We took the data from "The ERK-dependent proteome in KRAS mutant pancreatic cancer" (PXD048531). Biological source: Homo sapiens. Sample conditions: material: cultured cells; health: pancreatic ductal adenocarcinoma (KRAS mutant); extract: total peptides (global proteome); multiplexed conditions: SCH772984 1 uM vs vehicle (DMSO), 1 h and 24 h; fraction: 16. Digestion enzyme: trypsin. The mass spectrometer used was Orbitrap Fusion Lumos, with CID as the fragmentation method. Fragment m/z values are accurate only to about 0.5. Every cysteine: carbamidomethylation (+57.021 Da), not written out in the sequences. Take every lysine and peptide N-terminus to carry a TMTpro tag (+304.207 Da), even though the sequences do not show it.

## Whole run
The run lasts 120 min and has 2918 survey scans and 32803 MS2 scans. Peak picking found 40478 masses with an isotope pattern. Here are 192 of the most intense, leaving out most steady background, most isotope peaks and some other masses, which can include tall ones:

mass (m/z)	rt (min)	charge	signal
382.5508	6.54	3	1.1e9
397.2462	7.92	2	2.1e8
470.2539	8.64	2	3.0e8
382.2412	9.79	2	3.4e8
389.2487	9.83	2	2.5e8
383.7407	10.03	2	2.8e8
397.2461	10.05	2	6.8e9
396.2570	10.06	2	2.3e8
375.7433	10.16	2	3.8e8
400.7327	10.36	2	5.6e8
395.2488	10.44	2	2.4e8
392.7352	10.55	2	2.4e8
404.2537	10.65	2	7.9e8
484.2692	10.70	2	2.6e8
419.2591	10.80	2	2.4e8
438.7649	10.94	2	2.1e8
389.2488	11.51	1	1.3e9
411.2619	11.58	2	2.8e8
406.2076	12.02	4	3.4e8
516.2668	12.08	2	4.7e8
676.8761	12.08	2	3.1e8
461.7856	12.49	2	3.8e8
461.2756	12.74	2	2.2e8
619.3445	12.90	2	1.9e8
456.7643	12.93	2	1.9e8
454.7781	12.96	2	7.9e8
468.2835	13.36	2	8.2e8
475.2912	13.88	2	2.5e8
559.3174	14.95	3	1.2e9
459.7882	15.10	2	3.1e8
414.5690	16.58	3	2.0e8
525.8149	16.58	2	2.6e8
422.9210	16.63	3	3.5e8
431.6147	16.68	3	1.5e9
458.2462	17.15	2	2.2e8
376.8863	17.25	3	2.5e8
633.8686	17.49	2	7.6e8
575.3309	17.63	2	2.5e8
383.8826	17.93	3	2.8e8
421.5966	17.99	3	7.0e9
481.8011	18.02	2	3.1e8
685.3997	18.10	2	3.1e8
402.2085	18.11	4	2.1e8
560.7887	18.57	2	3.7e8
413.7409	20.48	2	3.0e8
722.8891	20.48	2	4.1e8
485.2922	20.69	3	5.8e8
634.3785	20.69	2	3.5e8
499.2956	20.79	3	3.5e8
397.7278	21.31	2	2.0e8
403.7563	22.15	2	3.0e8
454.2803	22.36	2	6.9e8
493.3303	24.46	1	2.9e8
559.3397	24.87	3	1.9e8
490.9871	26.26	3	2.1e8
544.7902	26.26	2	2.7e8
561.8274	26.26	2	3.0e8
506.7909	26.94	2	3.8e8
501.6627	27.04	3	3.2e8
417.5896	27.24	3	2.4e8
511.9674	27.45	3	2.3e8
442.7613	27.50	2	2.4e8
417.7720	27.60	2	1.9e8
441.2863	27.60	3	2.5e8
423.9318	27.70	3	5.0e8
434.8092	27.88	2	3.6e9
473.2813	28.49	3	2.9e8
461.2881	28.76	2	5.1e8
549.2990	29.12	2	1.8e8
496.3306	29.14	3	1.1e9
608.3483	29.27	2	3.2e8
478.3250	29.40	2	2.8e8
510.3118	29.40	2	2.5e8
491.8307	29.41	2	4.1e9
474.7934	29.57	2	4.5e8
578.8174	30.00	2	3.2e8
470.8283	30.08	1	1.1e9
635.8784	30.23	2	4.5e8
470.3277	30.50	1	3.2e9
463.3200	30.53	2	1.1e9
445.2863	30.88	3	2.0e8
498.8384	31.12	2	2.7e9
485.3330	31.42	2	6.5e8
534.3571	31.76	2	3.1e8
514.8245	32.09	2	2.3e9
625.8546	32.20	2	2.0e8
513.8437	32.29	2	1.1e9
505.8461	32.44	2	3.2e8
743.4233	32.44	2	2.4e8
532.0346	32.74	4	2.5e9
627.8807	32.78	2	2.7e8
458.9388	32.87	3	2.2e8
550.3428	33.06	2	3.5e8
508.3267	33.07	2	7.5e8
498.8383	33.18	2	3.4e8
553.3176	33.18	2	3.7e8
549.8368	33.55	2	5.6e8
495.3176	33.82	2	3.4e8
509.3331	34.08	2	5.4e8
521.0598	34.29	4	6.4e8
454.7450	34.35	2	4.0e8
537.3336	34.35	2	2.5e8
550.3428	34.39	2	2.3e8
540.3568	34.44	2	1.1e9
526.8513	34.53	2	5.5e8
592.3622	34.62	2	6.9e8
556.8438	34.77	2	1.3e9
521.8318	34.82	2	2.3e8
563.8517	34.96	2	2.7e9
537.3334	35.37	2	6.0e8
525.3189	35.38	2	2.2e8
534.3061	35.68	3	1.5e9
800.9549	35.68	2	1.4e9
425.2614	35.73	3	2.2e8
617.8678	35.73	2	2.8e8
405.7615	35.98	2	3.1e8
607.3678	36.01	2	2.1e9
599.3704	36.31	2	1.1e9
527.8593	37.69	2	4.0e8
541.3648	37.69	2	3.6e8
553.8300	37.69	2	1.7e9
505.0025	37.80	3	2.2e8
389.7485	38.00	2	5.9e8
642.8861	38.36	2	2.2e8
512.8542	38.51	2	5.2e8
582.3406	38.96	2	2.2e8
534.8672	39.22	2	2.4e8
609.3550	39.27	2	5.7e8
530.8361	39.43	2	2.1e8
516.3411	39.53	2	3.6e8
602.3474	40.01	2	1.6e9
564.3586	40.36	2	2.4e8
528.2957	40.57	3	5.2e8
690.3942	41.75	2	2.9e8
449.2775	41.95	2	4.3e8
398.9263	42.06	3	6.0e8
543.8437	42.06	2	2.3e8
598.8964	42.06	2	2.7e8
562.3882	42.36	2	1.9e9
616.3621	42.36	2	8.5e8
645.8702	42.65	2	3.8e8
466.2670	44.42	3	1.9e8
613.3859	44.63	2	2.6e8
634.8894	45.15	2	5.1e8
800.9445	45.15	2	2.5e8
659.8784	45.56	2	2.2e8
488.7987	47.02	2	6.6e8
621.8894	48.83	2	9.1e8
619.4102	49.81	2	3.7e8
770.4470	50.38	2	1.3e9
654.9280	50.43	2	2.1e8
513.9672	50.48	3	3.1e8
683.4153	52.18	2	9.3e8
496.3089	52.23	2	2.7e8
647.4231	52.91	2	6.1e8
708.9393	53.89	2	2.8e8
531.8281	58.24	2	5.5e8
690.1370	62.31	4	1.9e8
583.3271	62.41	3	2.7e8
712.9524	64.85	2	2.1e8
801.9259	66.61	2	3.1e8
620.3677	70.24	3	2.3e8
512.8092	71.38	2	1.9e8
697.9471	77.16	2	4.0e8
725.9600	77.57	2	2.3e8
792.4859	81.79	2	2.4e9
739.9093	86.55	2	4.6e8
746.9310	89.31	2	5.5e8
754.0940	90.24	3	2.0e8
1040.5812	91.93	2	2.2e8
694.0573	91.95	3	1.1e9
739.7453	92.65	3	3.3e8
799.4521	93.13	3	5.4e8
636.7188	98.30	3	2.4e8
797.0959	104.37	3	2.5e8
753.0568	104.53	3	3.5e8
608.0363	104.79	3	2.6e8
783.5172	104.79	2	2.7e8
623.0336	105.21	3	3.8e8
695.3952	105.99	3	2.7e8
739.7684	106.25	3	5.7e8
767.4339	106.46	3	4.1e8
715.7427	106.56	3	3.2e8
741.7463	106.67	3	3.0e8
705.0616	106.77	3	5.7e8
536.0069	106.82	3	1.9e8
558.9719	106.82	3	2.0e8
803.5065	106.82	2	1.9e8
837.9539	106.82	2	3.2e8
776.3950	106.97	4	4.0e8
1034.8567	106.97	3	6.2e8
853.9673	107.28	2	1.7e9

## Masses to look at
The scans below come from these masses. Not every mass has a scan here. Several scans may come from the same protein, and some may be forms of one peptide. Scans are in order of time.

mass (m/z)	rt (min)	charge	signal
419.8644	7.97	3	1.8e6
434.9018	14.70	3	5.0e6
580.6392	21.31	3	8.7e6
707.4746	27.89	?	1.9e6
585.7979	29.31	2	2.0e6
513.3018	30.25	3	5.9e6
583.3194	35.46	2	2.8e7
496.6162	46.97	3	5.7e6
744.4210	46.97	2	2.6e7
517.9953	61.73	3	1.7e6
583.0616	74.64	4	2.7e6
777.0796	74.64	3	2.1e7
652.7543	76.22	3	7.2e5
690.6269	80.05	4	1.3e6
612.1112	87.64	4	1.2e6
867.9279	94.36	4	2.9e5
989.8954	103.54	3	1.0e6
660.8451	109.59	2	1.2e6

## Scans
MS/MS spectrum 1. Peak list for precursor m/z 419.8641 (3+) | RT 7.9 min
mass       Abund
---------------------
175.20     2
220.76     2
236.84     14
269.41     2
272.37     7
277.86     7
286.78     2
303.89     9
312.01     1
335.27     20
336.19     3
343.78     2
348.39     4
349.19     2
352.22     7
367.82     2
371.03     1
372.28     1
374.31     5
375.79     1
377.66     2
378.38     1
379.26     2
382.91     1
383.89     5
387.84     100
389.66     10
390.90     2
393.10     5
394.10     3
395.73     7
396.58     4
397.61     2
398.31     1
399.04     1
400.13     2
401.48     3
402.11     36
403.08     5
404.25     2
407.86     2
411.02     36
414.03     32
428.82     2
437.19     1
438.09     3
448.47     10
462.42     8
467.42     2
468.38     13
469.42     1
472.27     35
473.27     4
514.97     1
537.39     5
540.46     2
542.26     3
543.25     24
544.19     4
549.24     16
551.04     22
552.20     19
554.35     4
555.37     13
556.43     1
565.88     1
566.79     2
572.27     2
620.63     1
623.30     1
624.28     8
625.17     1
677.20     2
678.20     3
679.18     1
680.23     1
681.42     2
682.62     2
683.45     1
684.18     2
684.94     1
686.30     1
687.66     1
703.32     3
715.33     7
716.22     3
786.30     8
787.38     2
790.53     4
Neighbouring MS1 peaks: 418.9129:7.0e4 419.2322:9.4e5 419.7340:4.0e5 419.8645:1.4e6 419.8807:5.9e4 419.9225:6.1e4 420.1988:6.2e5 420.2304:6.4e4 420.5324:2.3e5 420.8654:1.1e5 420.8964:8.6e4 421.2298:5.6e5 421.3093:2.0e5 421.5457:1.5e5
Peak annotations: 175.20 -> y1; 335.27 -> y2; 472.27 -> y3; 236.84 -> y3^2; 543.25 -> y4; 272.37 -> y4^2; 703.32 -> y5; 352.22 -> y5^2; 395.73 -> y6^2; 468.38 -> b1; 555.37 -> b2; 715.33 -> b3; 786.30 -> b4; 462.42 -> b5^2; 542.26 -> b6^2; 537.39 -> b2-H2O; 414.03 -> parent-H2O^3; 469.42 -> b1 isotope; 473.27 -> y3 isotope; 544.19 -> y4 isotope; 556.43 -> b2 isotope; 716.22 -> b3 isotope; 787.38 -> b4 isotope
Best candidate: YSCAHCR
Confidence: 99%
Next best: n/a

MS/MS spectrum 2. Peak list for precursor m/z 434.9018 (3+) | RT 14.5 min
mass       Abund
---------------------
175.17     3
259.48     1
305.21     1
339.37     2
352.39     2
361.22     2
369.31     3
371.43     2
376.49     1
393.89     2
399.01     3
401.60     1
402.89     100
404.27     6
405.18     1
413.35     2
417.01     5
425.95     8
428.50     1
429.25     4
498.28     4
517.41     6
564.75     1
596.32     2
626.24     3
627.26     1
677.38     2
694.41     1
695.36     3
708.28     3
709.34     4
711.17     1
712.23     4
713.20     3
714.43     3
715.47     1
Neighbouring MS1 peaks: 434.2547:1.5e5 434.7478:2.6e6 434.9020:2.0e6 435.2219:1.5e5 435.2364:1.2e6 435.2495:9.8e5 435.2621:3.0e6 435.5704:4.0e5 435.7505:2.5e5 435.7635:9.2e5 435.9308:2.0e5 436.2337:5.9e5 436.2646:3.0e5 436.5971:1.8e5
Peak annotations: 175.17 -> y1; 369.31 -> y3; 498.28 -> y4; 626.24 -> y5; 393.89 -> y6^2; 404.27 -> b1; 517.41 -> b2; 402.89 -> b4^2; 405.18 -> b1 isotope; 627.26 -> y5 isotope
Best candidate: VICQEGHR
Confidence: 90%
Next best: n/a

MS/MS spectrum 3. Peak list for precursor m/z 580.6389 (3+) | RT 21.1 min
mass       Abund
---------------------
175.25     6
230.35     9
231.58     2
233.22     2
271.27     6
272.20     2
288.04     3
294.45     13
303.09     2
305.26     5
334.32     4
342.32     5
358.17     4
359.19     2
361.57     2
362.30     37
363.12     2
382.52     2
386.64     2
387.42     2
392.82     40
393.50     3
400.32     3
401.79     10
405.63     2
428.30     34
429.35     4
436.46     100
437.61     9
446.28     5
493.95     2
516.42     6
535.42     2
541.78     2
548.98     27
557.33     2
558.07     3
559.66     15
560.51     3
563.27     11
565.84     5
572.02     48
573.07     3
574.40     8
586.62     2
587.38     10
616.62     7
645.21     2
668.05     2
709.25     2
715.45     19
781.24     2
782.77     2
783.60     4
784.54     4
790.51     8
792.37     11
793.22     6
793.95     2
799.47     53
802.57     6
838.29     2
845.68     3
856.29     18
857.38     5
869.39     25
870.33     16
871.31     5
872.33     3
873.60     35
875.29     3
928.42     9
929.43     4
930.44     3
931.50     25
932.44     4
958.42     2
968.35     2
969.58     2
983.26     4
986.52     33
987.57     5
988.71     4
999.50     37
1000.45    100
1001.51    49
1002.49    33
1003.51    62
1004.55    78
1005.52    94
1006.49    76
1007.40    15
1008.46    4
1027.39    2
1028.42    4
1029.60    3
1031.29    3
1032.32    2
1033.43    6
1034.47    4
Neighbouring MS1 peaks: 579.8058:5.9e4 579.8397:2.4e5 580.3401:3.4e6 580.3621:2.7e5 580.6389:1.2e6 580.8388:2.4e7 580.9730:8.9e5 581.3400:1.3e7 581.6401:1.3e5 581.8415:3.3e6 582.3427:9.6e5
Peak annotations: nothing assigned
Best candidate: unidentified

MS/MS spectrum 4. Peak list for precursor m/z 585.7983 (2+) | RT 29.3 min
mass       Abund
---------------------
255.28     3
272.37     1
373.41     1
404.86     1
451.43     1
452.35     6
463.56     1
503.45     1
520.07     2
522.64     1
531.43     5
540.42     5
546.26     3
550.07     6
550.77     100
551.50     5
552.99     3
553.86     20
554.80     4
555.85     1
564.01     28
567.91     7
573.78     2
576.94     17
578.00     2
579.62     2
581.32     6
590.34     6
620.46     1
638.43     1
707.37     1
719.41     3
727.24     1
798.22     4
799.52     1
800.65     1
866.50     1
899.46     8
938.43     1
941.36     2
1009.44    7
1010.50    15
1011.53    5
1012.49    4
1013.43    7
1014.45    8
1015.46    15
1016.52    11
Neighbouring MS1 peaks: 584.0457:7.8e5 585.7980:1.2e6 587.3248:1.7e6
Peak annotations: 590.34 -> y5; 719.41 -> y6; 452.35 -> b1; 581.32 -> b2; 899.46 -> b5; 255.28 -> y2-NH3; 576.94 -> parent-H2O^2
Best candidate: FEGCTPR
Confidence: 90%
Next best: n/a

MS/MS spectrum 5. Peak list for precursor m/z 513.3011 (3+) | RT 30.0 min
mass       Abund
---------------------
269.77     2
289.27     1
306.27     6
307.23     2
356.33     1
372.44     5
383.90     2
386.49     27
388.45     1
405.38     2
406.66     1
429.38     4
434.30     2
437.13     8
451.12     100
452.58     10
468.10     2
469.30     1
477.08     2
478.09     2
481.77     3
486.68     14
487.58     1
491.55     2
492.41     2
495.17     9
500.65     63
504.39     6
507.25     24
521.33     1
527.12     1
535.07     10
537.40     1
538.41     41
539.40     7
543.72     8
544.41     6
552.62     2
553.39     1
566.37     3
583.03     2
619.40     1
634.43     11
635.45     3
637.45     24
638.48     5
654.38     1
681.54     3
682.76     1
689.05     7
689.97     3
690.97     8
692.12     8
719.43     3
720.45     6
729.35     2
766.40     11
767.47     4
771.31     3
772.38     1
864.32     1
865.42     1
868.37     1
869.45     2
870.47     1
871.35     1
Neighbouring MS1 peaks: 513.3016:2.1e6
Peak annotations: 538.41 -> y2; 637.45 -> y3; 766.40 -> y4; 383.90 -> y4^2; 452.58 -> y5^2; 634.43 -> b3; 771.31 -> b4; 386.49 -> b4^2; 451.12 -> b5^2; 500.65 -> b6^2; 535.07 -> b7-H2O^2; 507.25 -> parent-H2O^3; 539.40 -> y2 isotope; 635.45 -> b3 isotope; 638.48 -> y3 isotope; 767.47 -> y4 isotope; 772.38 -> b4 isotope
Best candidate: ESLHEVSK as its M+1 isotope
Confidence: 85%
Next best: FSSQFVSK (10%)
The evidence is split between these peptides.

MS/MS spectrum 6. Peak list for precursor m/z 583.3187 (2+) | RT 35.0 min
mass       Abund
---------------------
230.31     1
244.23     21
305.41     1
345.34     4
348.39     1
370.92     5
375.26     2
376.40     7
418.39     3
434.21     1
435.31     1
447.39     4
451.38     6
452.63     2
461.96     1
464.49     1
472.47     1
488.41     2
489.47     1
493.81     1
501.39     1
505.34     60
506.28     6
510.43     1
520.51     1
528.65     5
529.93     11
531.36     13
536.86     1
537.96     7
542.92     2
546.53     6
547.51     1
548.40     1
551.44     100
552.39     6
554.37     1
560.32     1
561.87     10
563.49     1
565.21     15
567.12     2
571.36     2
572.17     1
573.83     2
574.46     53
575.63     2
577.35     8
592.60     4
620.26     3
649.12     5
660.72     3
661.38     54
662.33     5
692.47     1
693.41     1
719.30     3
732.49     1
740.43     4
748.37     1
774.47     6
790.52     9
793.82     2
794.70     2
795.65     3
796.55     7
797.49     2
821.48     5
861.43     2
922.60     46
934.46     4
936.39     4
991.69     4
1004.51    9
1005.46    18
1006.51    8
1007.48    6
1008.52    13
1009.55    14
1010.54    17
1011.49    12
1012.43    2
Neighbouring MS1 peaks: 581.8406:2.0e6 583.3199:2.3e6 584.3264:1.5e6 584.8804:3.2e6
Peak annotations: 505.34 -> y4; 620.26 -> y5; 719.30 -> y6; 790.52 -> y7; 376.40 -> b1; 447.39 -> b2; 546.53 -> b3; 661.38 -> b4; 774.47 -> b5; 934.46 -> b6; 991.69 -> b7; 375.26 -> y3-NH3; 574.46 -> parent-H2O^2; 506.28 -> y4 isotope; 547.51 -> b3 isotope; 662.33 -> b4 isotope
Best candidate: AAVDLCGR
Confidence: 99%
Next best: n/a

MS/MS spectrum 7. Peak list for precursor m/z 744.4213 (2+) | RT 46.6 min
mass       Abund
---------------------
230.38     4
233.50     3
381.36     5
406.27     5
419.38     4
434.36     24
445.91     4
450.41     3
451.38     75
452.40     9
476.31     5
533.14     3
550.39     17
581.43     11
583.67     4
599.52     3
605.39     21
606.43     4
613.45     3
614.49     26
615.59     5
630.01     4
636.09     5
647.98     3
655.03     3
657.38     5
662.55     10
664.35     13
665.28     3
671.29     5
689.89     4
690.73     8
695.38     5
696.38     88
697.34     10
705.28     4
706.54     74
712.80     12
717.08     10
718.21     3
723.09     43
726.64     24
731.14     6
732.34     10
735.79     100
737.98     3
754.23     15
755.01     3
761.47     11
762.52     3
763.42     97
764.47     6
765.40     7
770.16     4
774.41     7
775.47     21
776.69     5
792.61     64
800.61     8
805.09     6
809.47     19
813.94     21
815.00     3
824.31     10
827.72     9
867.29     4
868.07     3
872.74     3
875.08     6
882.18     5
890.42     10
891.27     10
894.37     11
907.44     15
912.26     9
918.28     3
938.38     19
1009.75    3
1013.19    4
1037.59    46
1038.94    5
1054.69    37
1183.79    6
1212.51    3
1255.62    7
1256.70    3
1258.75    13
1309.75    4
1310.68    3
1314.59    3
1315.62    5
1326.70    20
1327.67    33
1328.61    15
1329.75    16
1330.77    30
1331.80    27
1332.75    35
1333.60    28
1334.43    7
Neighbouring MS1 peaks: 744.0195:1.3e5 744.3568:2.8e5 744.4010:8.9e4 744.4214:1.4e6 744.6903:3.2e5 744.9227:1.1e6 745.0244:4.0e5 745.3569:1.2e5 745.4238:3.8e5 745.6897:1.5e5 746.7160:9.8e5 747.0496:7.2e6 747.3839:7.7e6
Peak annotations: 451.38 -> y1; 550.39 -> y2; 664.35 -> y3; 792.61 -> y4; 907.44 -> y5; 1054.69 -> y6; 434.36 -> b1; 581.43 -> b2; 696.38 -> b3; 938.38 -> b5; 1037.59 -> b6; 775.47 -> y4-NH3; 406.27 -> a1; 735.79 -> parent-H2O^2; 452.40 -> y1 isotope; 665.28 -> y3 isotope; 697.34 -> b3 isotope
Best candidate: EFDQNVK
Confidence: 99%
Next best: n/a

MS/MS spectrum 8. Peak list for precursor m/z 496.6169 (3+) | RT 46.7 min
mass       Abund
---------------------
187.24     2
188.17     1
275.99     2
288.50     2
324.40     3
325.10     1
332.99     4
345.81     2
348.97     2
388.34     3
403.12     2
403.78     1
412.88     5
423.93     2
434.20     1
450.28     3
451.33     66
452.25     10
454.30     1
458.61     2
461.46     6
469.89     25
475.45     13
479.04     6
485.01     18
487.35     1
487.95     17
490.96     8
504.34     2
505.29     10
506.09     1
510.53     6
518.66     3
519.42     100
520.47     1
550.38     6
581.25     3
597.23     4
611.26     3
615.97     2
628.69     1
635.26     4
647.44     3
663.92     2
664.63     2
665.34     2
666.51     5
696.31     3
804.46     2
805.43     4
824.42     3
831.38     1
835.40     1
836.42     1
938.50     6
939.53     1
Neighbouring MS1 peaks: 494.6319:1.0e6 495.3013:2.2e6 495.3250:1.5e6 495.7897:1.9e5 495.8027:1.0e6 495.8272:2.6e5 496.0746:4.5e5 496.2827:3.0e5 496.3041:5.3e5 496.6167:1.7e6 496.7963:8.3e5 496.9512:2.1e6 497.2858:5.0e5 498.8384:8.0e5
The same neutral mass as scan 7, in a different charge state and at about the same time. The peaks in common include that scan's b2, b3, b5, y1 and y2.
Peak annotations: 451.33 -> y1; 550.38 -> y2; 581.25 -> b2; 696.31 -> b3; 824.42 -> b4; 412.88 -> b4^2; 938.50 -> b5; 469.89 -> b5^2; 519.42 -> b6^2; 647.44 -> y3-NH3; 490.96 -> parent-H2O^3; 452.25 -> y1 isotope; 939.53 -> b5 isotope
Best candidate: EFDQNVK
Confidence: 99%
Next best: n/a

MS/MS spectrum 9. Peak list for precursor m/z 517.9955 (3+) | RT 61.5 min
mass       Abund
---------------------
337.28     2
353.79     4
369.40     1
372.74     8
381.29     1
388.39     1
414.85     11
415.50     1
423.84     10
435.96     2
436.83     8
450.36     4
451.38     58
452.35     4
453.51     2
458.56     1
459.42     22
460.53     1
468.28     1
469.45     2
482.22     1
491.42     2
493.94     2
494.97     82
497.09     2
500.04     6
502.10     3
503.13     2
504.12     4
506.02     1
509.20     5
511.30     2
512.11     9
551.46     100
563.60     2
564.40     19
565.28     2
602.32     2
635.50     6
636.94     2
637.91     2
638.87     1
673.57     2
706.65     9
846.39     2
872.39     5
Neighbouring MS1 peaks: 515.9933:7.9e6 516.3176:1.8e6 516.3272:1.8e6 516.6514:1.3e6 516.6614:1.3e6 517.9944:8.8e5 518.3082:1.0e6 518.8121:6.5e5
Peak annotations: 451.38 -> y1; 564.40 -> y2; 635.50 -> y3; 706.65 -> y4; 353.79 -> y4^2; 423.84 -> b5^2; 459.42 -> b6^2; 494.97 -> b7^2; 551.46 -> b8^2; 414.85 -> b5-H2O^2; 450.36 -> b6-H2O^2; 512.11 -> parent-H2O^3; 452.35 -> y1 isotope; 565.28 -> y2 isotope
Best candidate: VNQTVAALK
Confidence: 98%
Next best: n/a

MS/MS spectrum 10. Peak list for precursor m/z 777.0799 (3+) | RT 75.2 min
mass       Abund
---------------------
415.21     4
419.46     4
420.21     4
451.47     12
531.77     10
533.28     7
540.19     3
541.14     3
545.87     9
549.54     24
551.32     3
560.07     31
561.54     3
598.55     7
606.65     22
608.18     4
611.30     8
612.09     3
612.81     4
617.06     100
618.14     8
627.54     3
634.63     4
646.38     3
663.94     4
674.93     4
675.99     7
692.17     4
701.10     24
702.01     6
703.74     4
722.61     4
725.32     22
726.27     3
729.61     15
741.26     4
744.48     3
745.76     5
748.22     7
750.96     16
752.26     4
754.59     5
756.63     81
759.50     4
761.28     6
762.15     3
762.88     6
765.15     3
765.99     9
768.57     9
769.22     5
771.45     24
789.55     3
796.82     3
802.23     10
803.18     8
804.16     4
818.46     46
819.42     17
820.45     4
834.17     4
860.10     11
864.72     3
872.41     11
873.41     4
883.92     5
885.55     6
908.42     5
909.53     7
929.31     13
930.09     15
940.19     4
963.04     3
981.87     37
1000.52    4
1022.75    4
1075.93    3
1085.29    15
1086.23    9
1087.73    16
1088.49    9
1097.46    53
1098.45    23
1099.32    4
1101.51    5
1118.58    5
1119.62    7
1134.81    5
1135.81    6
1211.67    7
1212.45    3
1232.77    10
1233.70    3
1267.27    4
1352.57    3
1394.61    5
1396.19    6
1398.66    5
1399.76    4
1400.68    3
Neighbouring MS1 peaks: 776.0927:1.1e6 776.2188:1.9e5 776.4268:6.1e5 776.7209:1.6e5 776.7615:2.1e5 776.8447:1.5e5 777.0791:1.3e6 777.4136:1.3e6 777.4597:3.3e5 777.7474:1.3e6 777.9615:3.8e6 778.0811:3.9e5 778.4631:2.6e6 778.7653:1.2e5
Peak annotations: 451.47 -> y1; 611.30 -> y2; 725.32 -> y3; 872.41 -> y4; 929.31 -> y5; 1000.52 -> y6; 1097.46 -> y7; 549.54 -> y7^2; 1211.67 -> y8; 606.65 -> y8^2; 674.93 -> y9^2; 756.63 -> y10^2; 818.46 -> b5; 1118.58 -> b7; 560.07 -> b7^2; 1232.77 -> b8; 617.06 -> b8^2; 701.10 -> b10^2; 729.61 -> b11^2; 860.10 -> b13^2; 771.45 -> parent-H2O^3; 726.27 -> y3 isotope; 819.42 -> b5 isotope; 873.41 -> y4 isotope; 1098.45 -> y7 isotope; 1233.70 -> b8 isotope
Best candidate: LTALDYHNPAGFNCK
Confidence: 99%
Next best: n/a

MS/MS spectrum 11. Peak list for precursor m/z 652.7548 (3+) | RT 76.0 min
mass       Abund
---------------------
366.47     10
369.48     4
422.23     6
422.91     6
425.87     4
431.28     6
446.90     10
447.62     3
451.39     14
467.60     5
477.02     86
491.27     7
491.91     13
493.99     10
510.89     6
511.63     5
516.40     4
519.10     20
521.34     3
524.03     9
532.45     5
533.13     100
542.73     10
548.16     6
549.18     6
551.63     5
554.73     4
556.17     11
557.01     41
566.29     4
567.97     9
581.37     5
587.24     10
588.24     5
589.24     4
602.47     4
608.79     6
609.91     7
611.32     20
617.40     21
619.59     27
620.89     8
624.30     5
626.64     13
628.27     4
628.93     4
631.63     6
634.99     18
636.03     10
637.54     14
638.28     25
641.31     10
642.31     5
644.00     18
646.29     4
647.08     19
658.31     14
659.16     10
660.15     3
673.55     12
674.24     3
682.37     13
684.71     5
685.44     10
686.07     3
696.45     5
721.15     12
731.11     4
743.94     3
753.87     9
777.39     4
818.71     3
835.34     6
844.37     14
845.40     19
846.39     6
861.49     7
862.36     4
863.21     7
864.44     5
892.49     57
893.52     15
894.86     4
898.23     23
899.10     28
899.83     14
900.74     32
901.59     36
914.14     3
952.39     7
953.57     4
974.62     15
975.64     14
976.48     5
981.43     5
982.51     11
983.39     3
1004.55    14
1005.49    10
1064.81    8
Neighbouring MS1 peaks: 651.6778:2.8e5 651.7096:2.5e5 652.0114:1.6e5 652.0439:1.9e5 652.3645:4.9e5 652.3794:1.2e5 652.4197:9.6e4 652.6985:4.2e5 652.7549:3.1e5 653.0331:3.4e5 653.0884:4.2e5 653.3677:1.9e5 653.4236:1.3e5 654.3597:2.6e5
Peak annotations: 451.39 -> y1; 611.32 -> y2; 682.37 -> y3; 892.49 -> y5; 446.90 -> y5^2; 1064.81 -> b4; 533.13 -> b4^2; 638.28 -> b6^2; 673.55 -> b7^2; 524.03 -> b4-H2O^2; 647.08 -> parent-H2O^3; 893.52 -> y5 isotope
Best candidate: KITIPLACK
Confidence: 99%
Next best: n/a

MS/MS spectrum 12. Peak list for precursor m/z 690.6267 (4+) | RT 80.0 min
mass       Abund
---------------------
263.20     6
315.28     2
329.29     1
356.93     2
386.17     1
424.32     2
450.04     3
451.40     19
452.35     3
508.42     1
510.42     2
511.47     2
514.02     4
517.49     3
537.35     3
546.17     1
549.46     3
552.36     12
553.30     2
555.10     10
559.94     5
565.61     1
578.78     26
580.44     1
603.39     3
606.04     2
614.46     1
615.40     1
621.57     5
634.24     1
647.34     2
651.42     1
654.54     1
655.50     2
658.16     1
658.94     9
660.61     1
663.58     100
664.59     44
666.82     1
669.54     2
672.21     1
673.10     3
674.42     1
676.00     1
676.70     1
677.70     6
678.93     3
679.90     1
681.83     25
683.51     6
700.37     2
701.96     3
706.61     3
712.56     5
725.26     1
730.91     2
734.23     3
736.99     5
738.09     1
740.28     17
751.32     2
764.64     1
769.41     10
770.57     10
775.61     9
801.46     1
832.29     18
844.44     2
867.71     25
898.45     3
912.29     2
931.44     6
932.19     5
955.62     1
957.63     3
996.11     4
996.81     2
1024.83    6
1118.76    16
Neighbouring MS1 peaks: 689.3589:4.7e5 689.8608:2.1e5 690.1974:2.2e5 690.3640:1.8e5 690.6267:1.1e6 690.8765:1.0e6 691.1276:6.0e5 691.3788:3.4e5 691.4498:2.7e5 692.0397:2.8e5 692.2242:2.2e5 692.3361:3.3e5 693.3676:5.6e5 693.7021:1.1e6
Peak annotations: 451.40 -> y1; 552.36 -> y2; 712.56 -> y3; 356.93 -> y3^2; 769.41 -> y4; 898.45 -> y5; 514.02 -> y6^2; 549.46 -> y7^2; 701.96 -> b7^2; 775.61 -> b8^2; 832.29 -> b9^2; 867.71 -> b10^2; 996.11 -> b12^2; 1024.83 -> b13^2; 452.35 -> y1 isotope; 553.30 -> y2 isotope
Best candidate: KTSDFNTFLAQEGCTK
Confidence: 99%
Next best: n/a

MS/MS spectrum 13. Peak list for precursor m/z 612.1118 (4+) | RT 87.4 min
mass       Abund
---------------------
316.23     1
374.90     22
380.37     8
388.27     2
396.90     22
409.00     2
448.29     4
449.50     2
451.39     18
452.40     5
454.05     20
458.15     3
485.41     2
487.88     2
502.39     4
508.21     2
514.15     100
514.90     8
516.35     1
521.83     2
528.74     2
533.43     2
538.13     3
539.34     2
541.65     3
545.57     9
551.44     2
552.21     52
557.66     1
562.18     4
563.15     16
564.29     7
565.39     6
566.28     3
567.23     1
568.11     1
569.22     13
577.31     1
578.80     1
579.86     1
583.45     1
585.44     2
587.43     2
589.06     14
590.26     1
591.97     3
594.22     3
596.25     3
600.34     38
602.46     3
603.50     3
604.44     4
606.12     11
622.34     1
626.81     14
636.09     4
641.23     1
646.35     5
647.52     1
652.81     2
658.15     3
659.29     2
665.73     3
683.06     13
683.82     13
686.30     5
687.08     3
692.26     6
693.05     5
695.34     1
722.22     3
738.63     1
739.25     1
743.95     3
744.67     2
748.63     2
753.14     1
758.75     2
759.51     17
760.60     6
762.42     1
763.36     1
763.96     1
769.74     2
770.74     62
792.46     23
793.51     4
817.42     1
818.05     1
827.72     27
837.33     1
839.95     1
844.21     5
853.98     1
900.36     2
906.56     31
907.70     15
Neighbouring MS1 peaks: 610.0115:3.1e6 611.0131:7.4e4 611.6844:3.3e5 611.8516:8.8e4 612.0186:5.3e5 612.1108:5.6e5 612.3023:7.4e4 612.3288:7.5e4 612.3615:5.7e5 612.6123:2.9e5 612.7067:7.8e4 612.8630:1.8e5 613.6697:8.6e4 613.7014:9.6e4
Peak annotations: 451.39 -> y1; 792.46 -> y4; 396.90 -> y4^2; 770.74 -> y8^2; 514.15 -> y8^3; 563.15 -> y9^3; 646.35 -> b3; 759.51 -> b4; 906.56 -> b5; 454.05 -> b5^2; 827.72 -> b9^2; 452.40 -> y1 isotope; 647.52 -> b3 isotope; 760.60 -> b4 isotope; 793.51 -> y4 isotope; 907.70 -> b5 isotope
Best candidate: EVLLFPAM[+15.9949]KPEDK
Confidence: 99%
Next best: n/a

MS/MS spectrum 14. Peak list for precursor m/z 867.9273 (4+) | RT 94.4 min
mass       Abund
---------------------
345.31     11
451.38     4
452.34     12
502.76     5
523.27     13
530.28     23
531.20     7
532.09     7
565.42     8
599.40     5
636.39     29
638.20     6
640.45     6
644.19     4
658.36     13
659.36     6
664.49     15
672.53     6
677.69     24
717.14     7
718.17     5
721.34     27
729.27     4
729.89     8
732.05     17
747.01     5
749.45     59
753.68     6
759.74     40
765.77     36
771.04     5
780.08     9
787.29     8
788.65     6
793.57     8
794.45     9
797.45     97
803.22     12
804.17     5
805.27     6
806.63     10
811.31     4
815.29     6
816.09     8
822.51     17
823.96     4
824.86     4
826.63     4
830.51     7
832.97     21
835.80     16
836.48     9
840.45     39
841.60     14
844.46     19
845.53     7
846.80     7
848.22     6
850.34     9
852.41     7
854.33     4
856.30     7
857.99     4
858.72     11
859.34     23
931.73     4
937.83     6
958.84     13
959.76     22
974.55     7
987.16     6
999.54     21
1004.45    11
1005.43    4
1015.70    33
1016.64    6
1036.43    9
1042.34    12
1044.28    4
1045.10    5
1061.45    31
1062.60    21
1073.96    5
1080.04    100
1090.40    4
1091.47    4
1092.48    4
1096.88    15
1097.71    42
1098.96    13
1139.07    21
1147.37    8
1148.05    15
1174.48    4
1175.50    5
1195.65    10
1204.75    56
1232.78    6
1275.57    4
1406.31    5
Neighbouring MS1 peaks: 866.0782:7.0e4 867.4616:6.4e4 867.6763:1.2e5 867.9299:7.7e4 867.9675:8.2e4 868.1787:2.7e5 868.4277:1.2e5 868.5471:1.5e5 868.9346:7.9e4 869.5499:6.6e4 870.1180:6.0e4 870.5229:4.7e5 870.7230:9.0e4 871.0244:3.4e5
Peak annotations: 345.31 -> y3; 530.28 -> y5; 658.36 -> y6; 787.29 -> y7; 844.46 -> y8; 1004.45 -> y9; 1061.45 -> y10; 1174.48 -> y11; 1275.57 -> y12; 780.08 -> b12^2; 958.84 -> b16^2; 1015.70 -> b17^2; 1096.88 -> b18^2; 1148.05 -> b19^2; 1232.78 -> b21^2; 659.36 -> y6 isotope; 845.53 -> y8 isotope; 1005.43 -> y9 isotope
Best candidate: VASGNDHLVM[+15.9949]LTADGDLYTLGCGEQGQLGR as its M+1 isotope
Confidence: 99%
Next best: n/a

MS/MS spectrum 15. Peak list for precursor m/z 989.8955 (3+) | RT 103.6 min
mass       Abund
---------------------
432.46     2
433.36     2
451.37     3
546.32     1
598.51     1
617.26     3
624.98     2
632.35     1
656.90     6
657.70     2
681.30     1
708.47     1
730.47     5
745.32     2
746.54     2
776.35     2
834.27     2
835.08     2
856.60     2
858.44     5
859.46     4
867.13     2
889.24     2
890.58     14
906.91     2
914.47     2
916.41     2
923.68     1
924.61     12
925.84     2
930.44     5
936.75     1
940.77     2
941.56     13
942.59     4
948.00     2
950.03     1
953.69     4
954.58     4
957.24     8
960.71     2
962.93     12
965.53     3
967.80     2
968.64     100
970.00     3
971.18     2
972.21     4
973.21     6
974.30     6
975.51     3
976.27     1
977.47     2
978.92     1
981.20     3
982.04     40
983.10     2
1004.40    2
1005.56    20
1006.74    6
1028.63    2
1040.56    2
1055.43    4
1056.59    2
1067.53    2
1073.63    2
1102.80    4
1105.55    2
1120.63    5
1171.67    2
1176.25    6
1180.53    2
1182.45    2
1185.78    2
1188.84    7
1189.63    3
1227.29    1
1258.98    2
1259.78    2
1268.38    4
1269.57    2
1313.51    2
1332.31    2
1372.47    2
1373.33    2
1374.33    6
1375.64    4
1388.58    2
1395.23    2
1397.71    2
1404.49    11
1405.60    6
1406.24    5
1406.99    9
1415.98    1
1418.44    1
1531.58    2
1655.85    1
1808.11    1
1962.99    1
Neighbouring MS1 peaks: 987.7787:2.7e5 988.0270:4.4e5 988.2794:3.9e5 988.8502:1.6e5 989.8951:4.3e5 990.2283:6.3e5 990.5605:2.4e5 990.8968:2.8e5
Peak annotations: 451.37 -> y1; 1005.56 -> y5; 1120.63 -> y6; 948.00 -> y10^2; 1176.25 -> y14^2; 1268.38 -> y16^2; 617.26 -> b3; 730.47 -> b4; 1188.84 -> b8; 924.61 -> b11^2; 982.04 -> b12^2; 1185.78 -> b15^2; 973.21 -> b12-H2O^2; 890.58 -> y9^2 or y4-H2O; 1006.74 -> y5 isotope
Best candidate: QLALETIDINKDPYFM[+15.9949]K
Confidence: 99%
Next best: n/a

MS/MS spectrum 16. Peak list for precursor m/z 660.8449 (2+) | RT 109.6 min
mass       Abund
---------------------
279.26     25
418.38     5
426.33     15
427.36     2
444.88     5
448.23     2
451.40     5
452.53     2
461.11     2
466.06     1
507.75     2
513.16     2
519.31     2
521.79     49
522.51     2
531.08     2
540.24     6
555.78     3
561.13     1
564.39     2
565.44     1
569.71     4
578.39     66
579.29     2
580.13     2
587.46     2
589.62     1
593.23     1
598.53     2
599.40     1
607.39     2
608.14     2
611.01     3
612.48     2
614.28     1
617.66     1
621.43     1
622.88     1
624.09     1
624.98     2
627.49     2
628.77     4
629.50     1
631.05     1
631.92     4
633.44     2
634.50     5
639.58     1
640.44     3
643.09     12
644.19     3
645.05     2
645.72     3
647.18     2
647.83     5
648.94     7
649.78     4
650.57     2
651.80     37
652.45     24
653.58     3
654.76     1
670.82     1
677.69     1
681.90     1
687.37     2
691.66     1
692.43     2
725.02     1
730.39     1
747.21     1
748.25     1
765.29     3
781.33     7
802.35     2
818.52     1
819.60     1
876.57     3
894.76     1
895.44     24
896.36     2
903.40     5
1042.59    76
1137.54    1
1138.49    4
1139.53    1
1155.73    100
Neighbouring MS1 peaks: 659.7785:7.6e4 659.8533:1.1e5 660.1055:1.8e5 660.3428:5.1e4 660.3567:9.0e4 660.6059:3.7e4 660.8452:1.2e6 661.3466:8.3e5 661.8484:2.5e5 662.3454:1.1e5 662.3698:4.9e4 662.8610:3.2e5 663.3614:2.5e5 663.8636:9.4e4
Peak annotations: 279.26 -> y2; 426.33 -> y3; 540.24 -> y4; 687.37 -> y5; 903.40 -> y7; 418.38 -> b1; 519.31 -> b2; 634.50 -> b3; 781.33 -> b4; 895.44 -> b5; 1042.59 -> b6; 1155.73 -> b7; 651.80 -> parent-H2O^2; 427.36 -> y3 isotope; 896.36 -> b5 isotope
Best candidate: LTDFNFLM[+15.9949]
Confidence: 99%
Next best: n/a

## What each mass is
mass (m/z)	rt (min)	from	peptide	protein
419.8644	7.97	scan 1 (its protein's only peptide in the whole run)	YSCAHCR	YPEL3 (or a close relative) (rests on one peptide)
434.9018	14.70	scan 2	VICQEGHR	ZNFX1
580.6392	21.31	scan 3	unassigned	-
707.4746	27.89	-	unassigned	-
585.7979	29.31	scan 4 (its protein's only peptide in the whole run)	FEGCTPR	OGFOD3 (rests on one peptide)
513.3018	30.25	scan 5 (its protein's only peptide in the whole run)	ESLHEVSK as its M+1 isotope	TIMM44 (rests on one peptide)
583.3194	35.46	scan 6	AAVDLCGR	TRAPPC12
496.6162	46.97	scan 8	EFDQNVK	CHORDC1
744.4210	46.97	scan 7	EFDQNVK	CHORDC1
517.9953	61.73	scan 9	VNQTVAALK	RNASEH2B
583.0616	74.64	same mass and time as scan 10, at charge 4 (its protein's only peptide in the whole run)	LTALDYHNPAGFNCK	RTRAF (rests on one peptide)
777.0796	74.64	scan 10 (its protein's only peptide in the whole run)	LTALDYHNPAGFNCK	RTRAF (rests on one peptide)
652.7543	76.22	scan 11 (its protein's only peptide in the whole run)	KITIPLACK	SGPP1 (rests on one peptide)
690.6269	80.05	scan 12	KTSDFNTFLAQEGCTK	CHORDC1
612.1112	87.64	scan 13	EVLLFPAM[+15.9949]KPEDK	KARS1
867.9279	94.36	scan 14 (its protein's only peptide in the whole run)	VASGNDHLVM[+15.9949]LTADGDLYTLGCGEQGQLGR as its M+1 isotope	RCC1 (rests on one peptide)
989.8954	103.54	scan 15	QLALETIDINKDPYFM[+15.9949]K	SF3A2
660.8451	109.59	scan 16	LTDFNFLM[+15.9949]	PRKCA (or a close relative)

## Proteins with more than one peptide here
- Scans 7, 8 and 12: 2 peptides of Cysteine and histidine-rich domain-containing protein 1 (CHORDC1, Q9UHD1). These scans cover residues 198-213 and 275-281 of its 332 residues.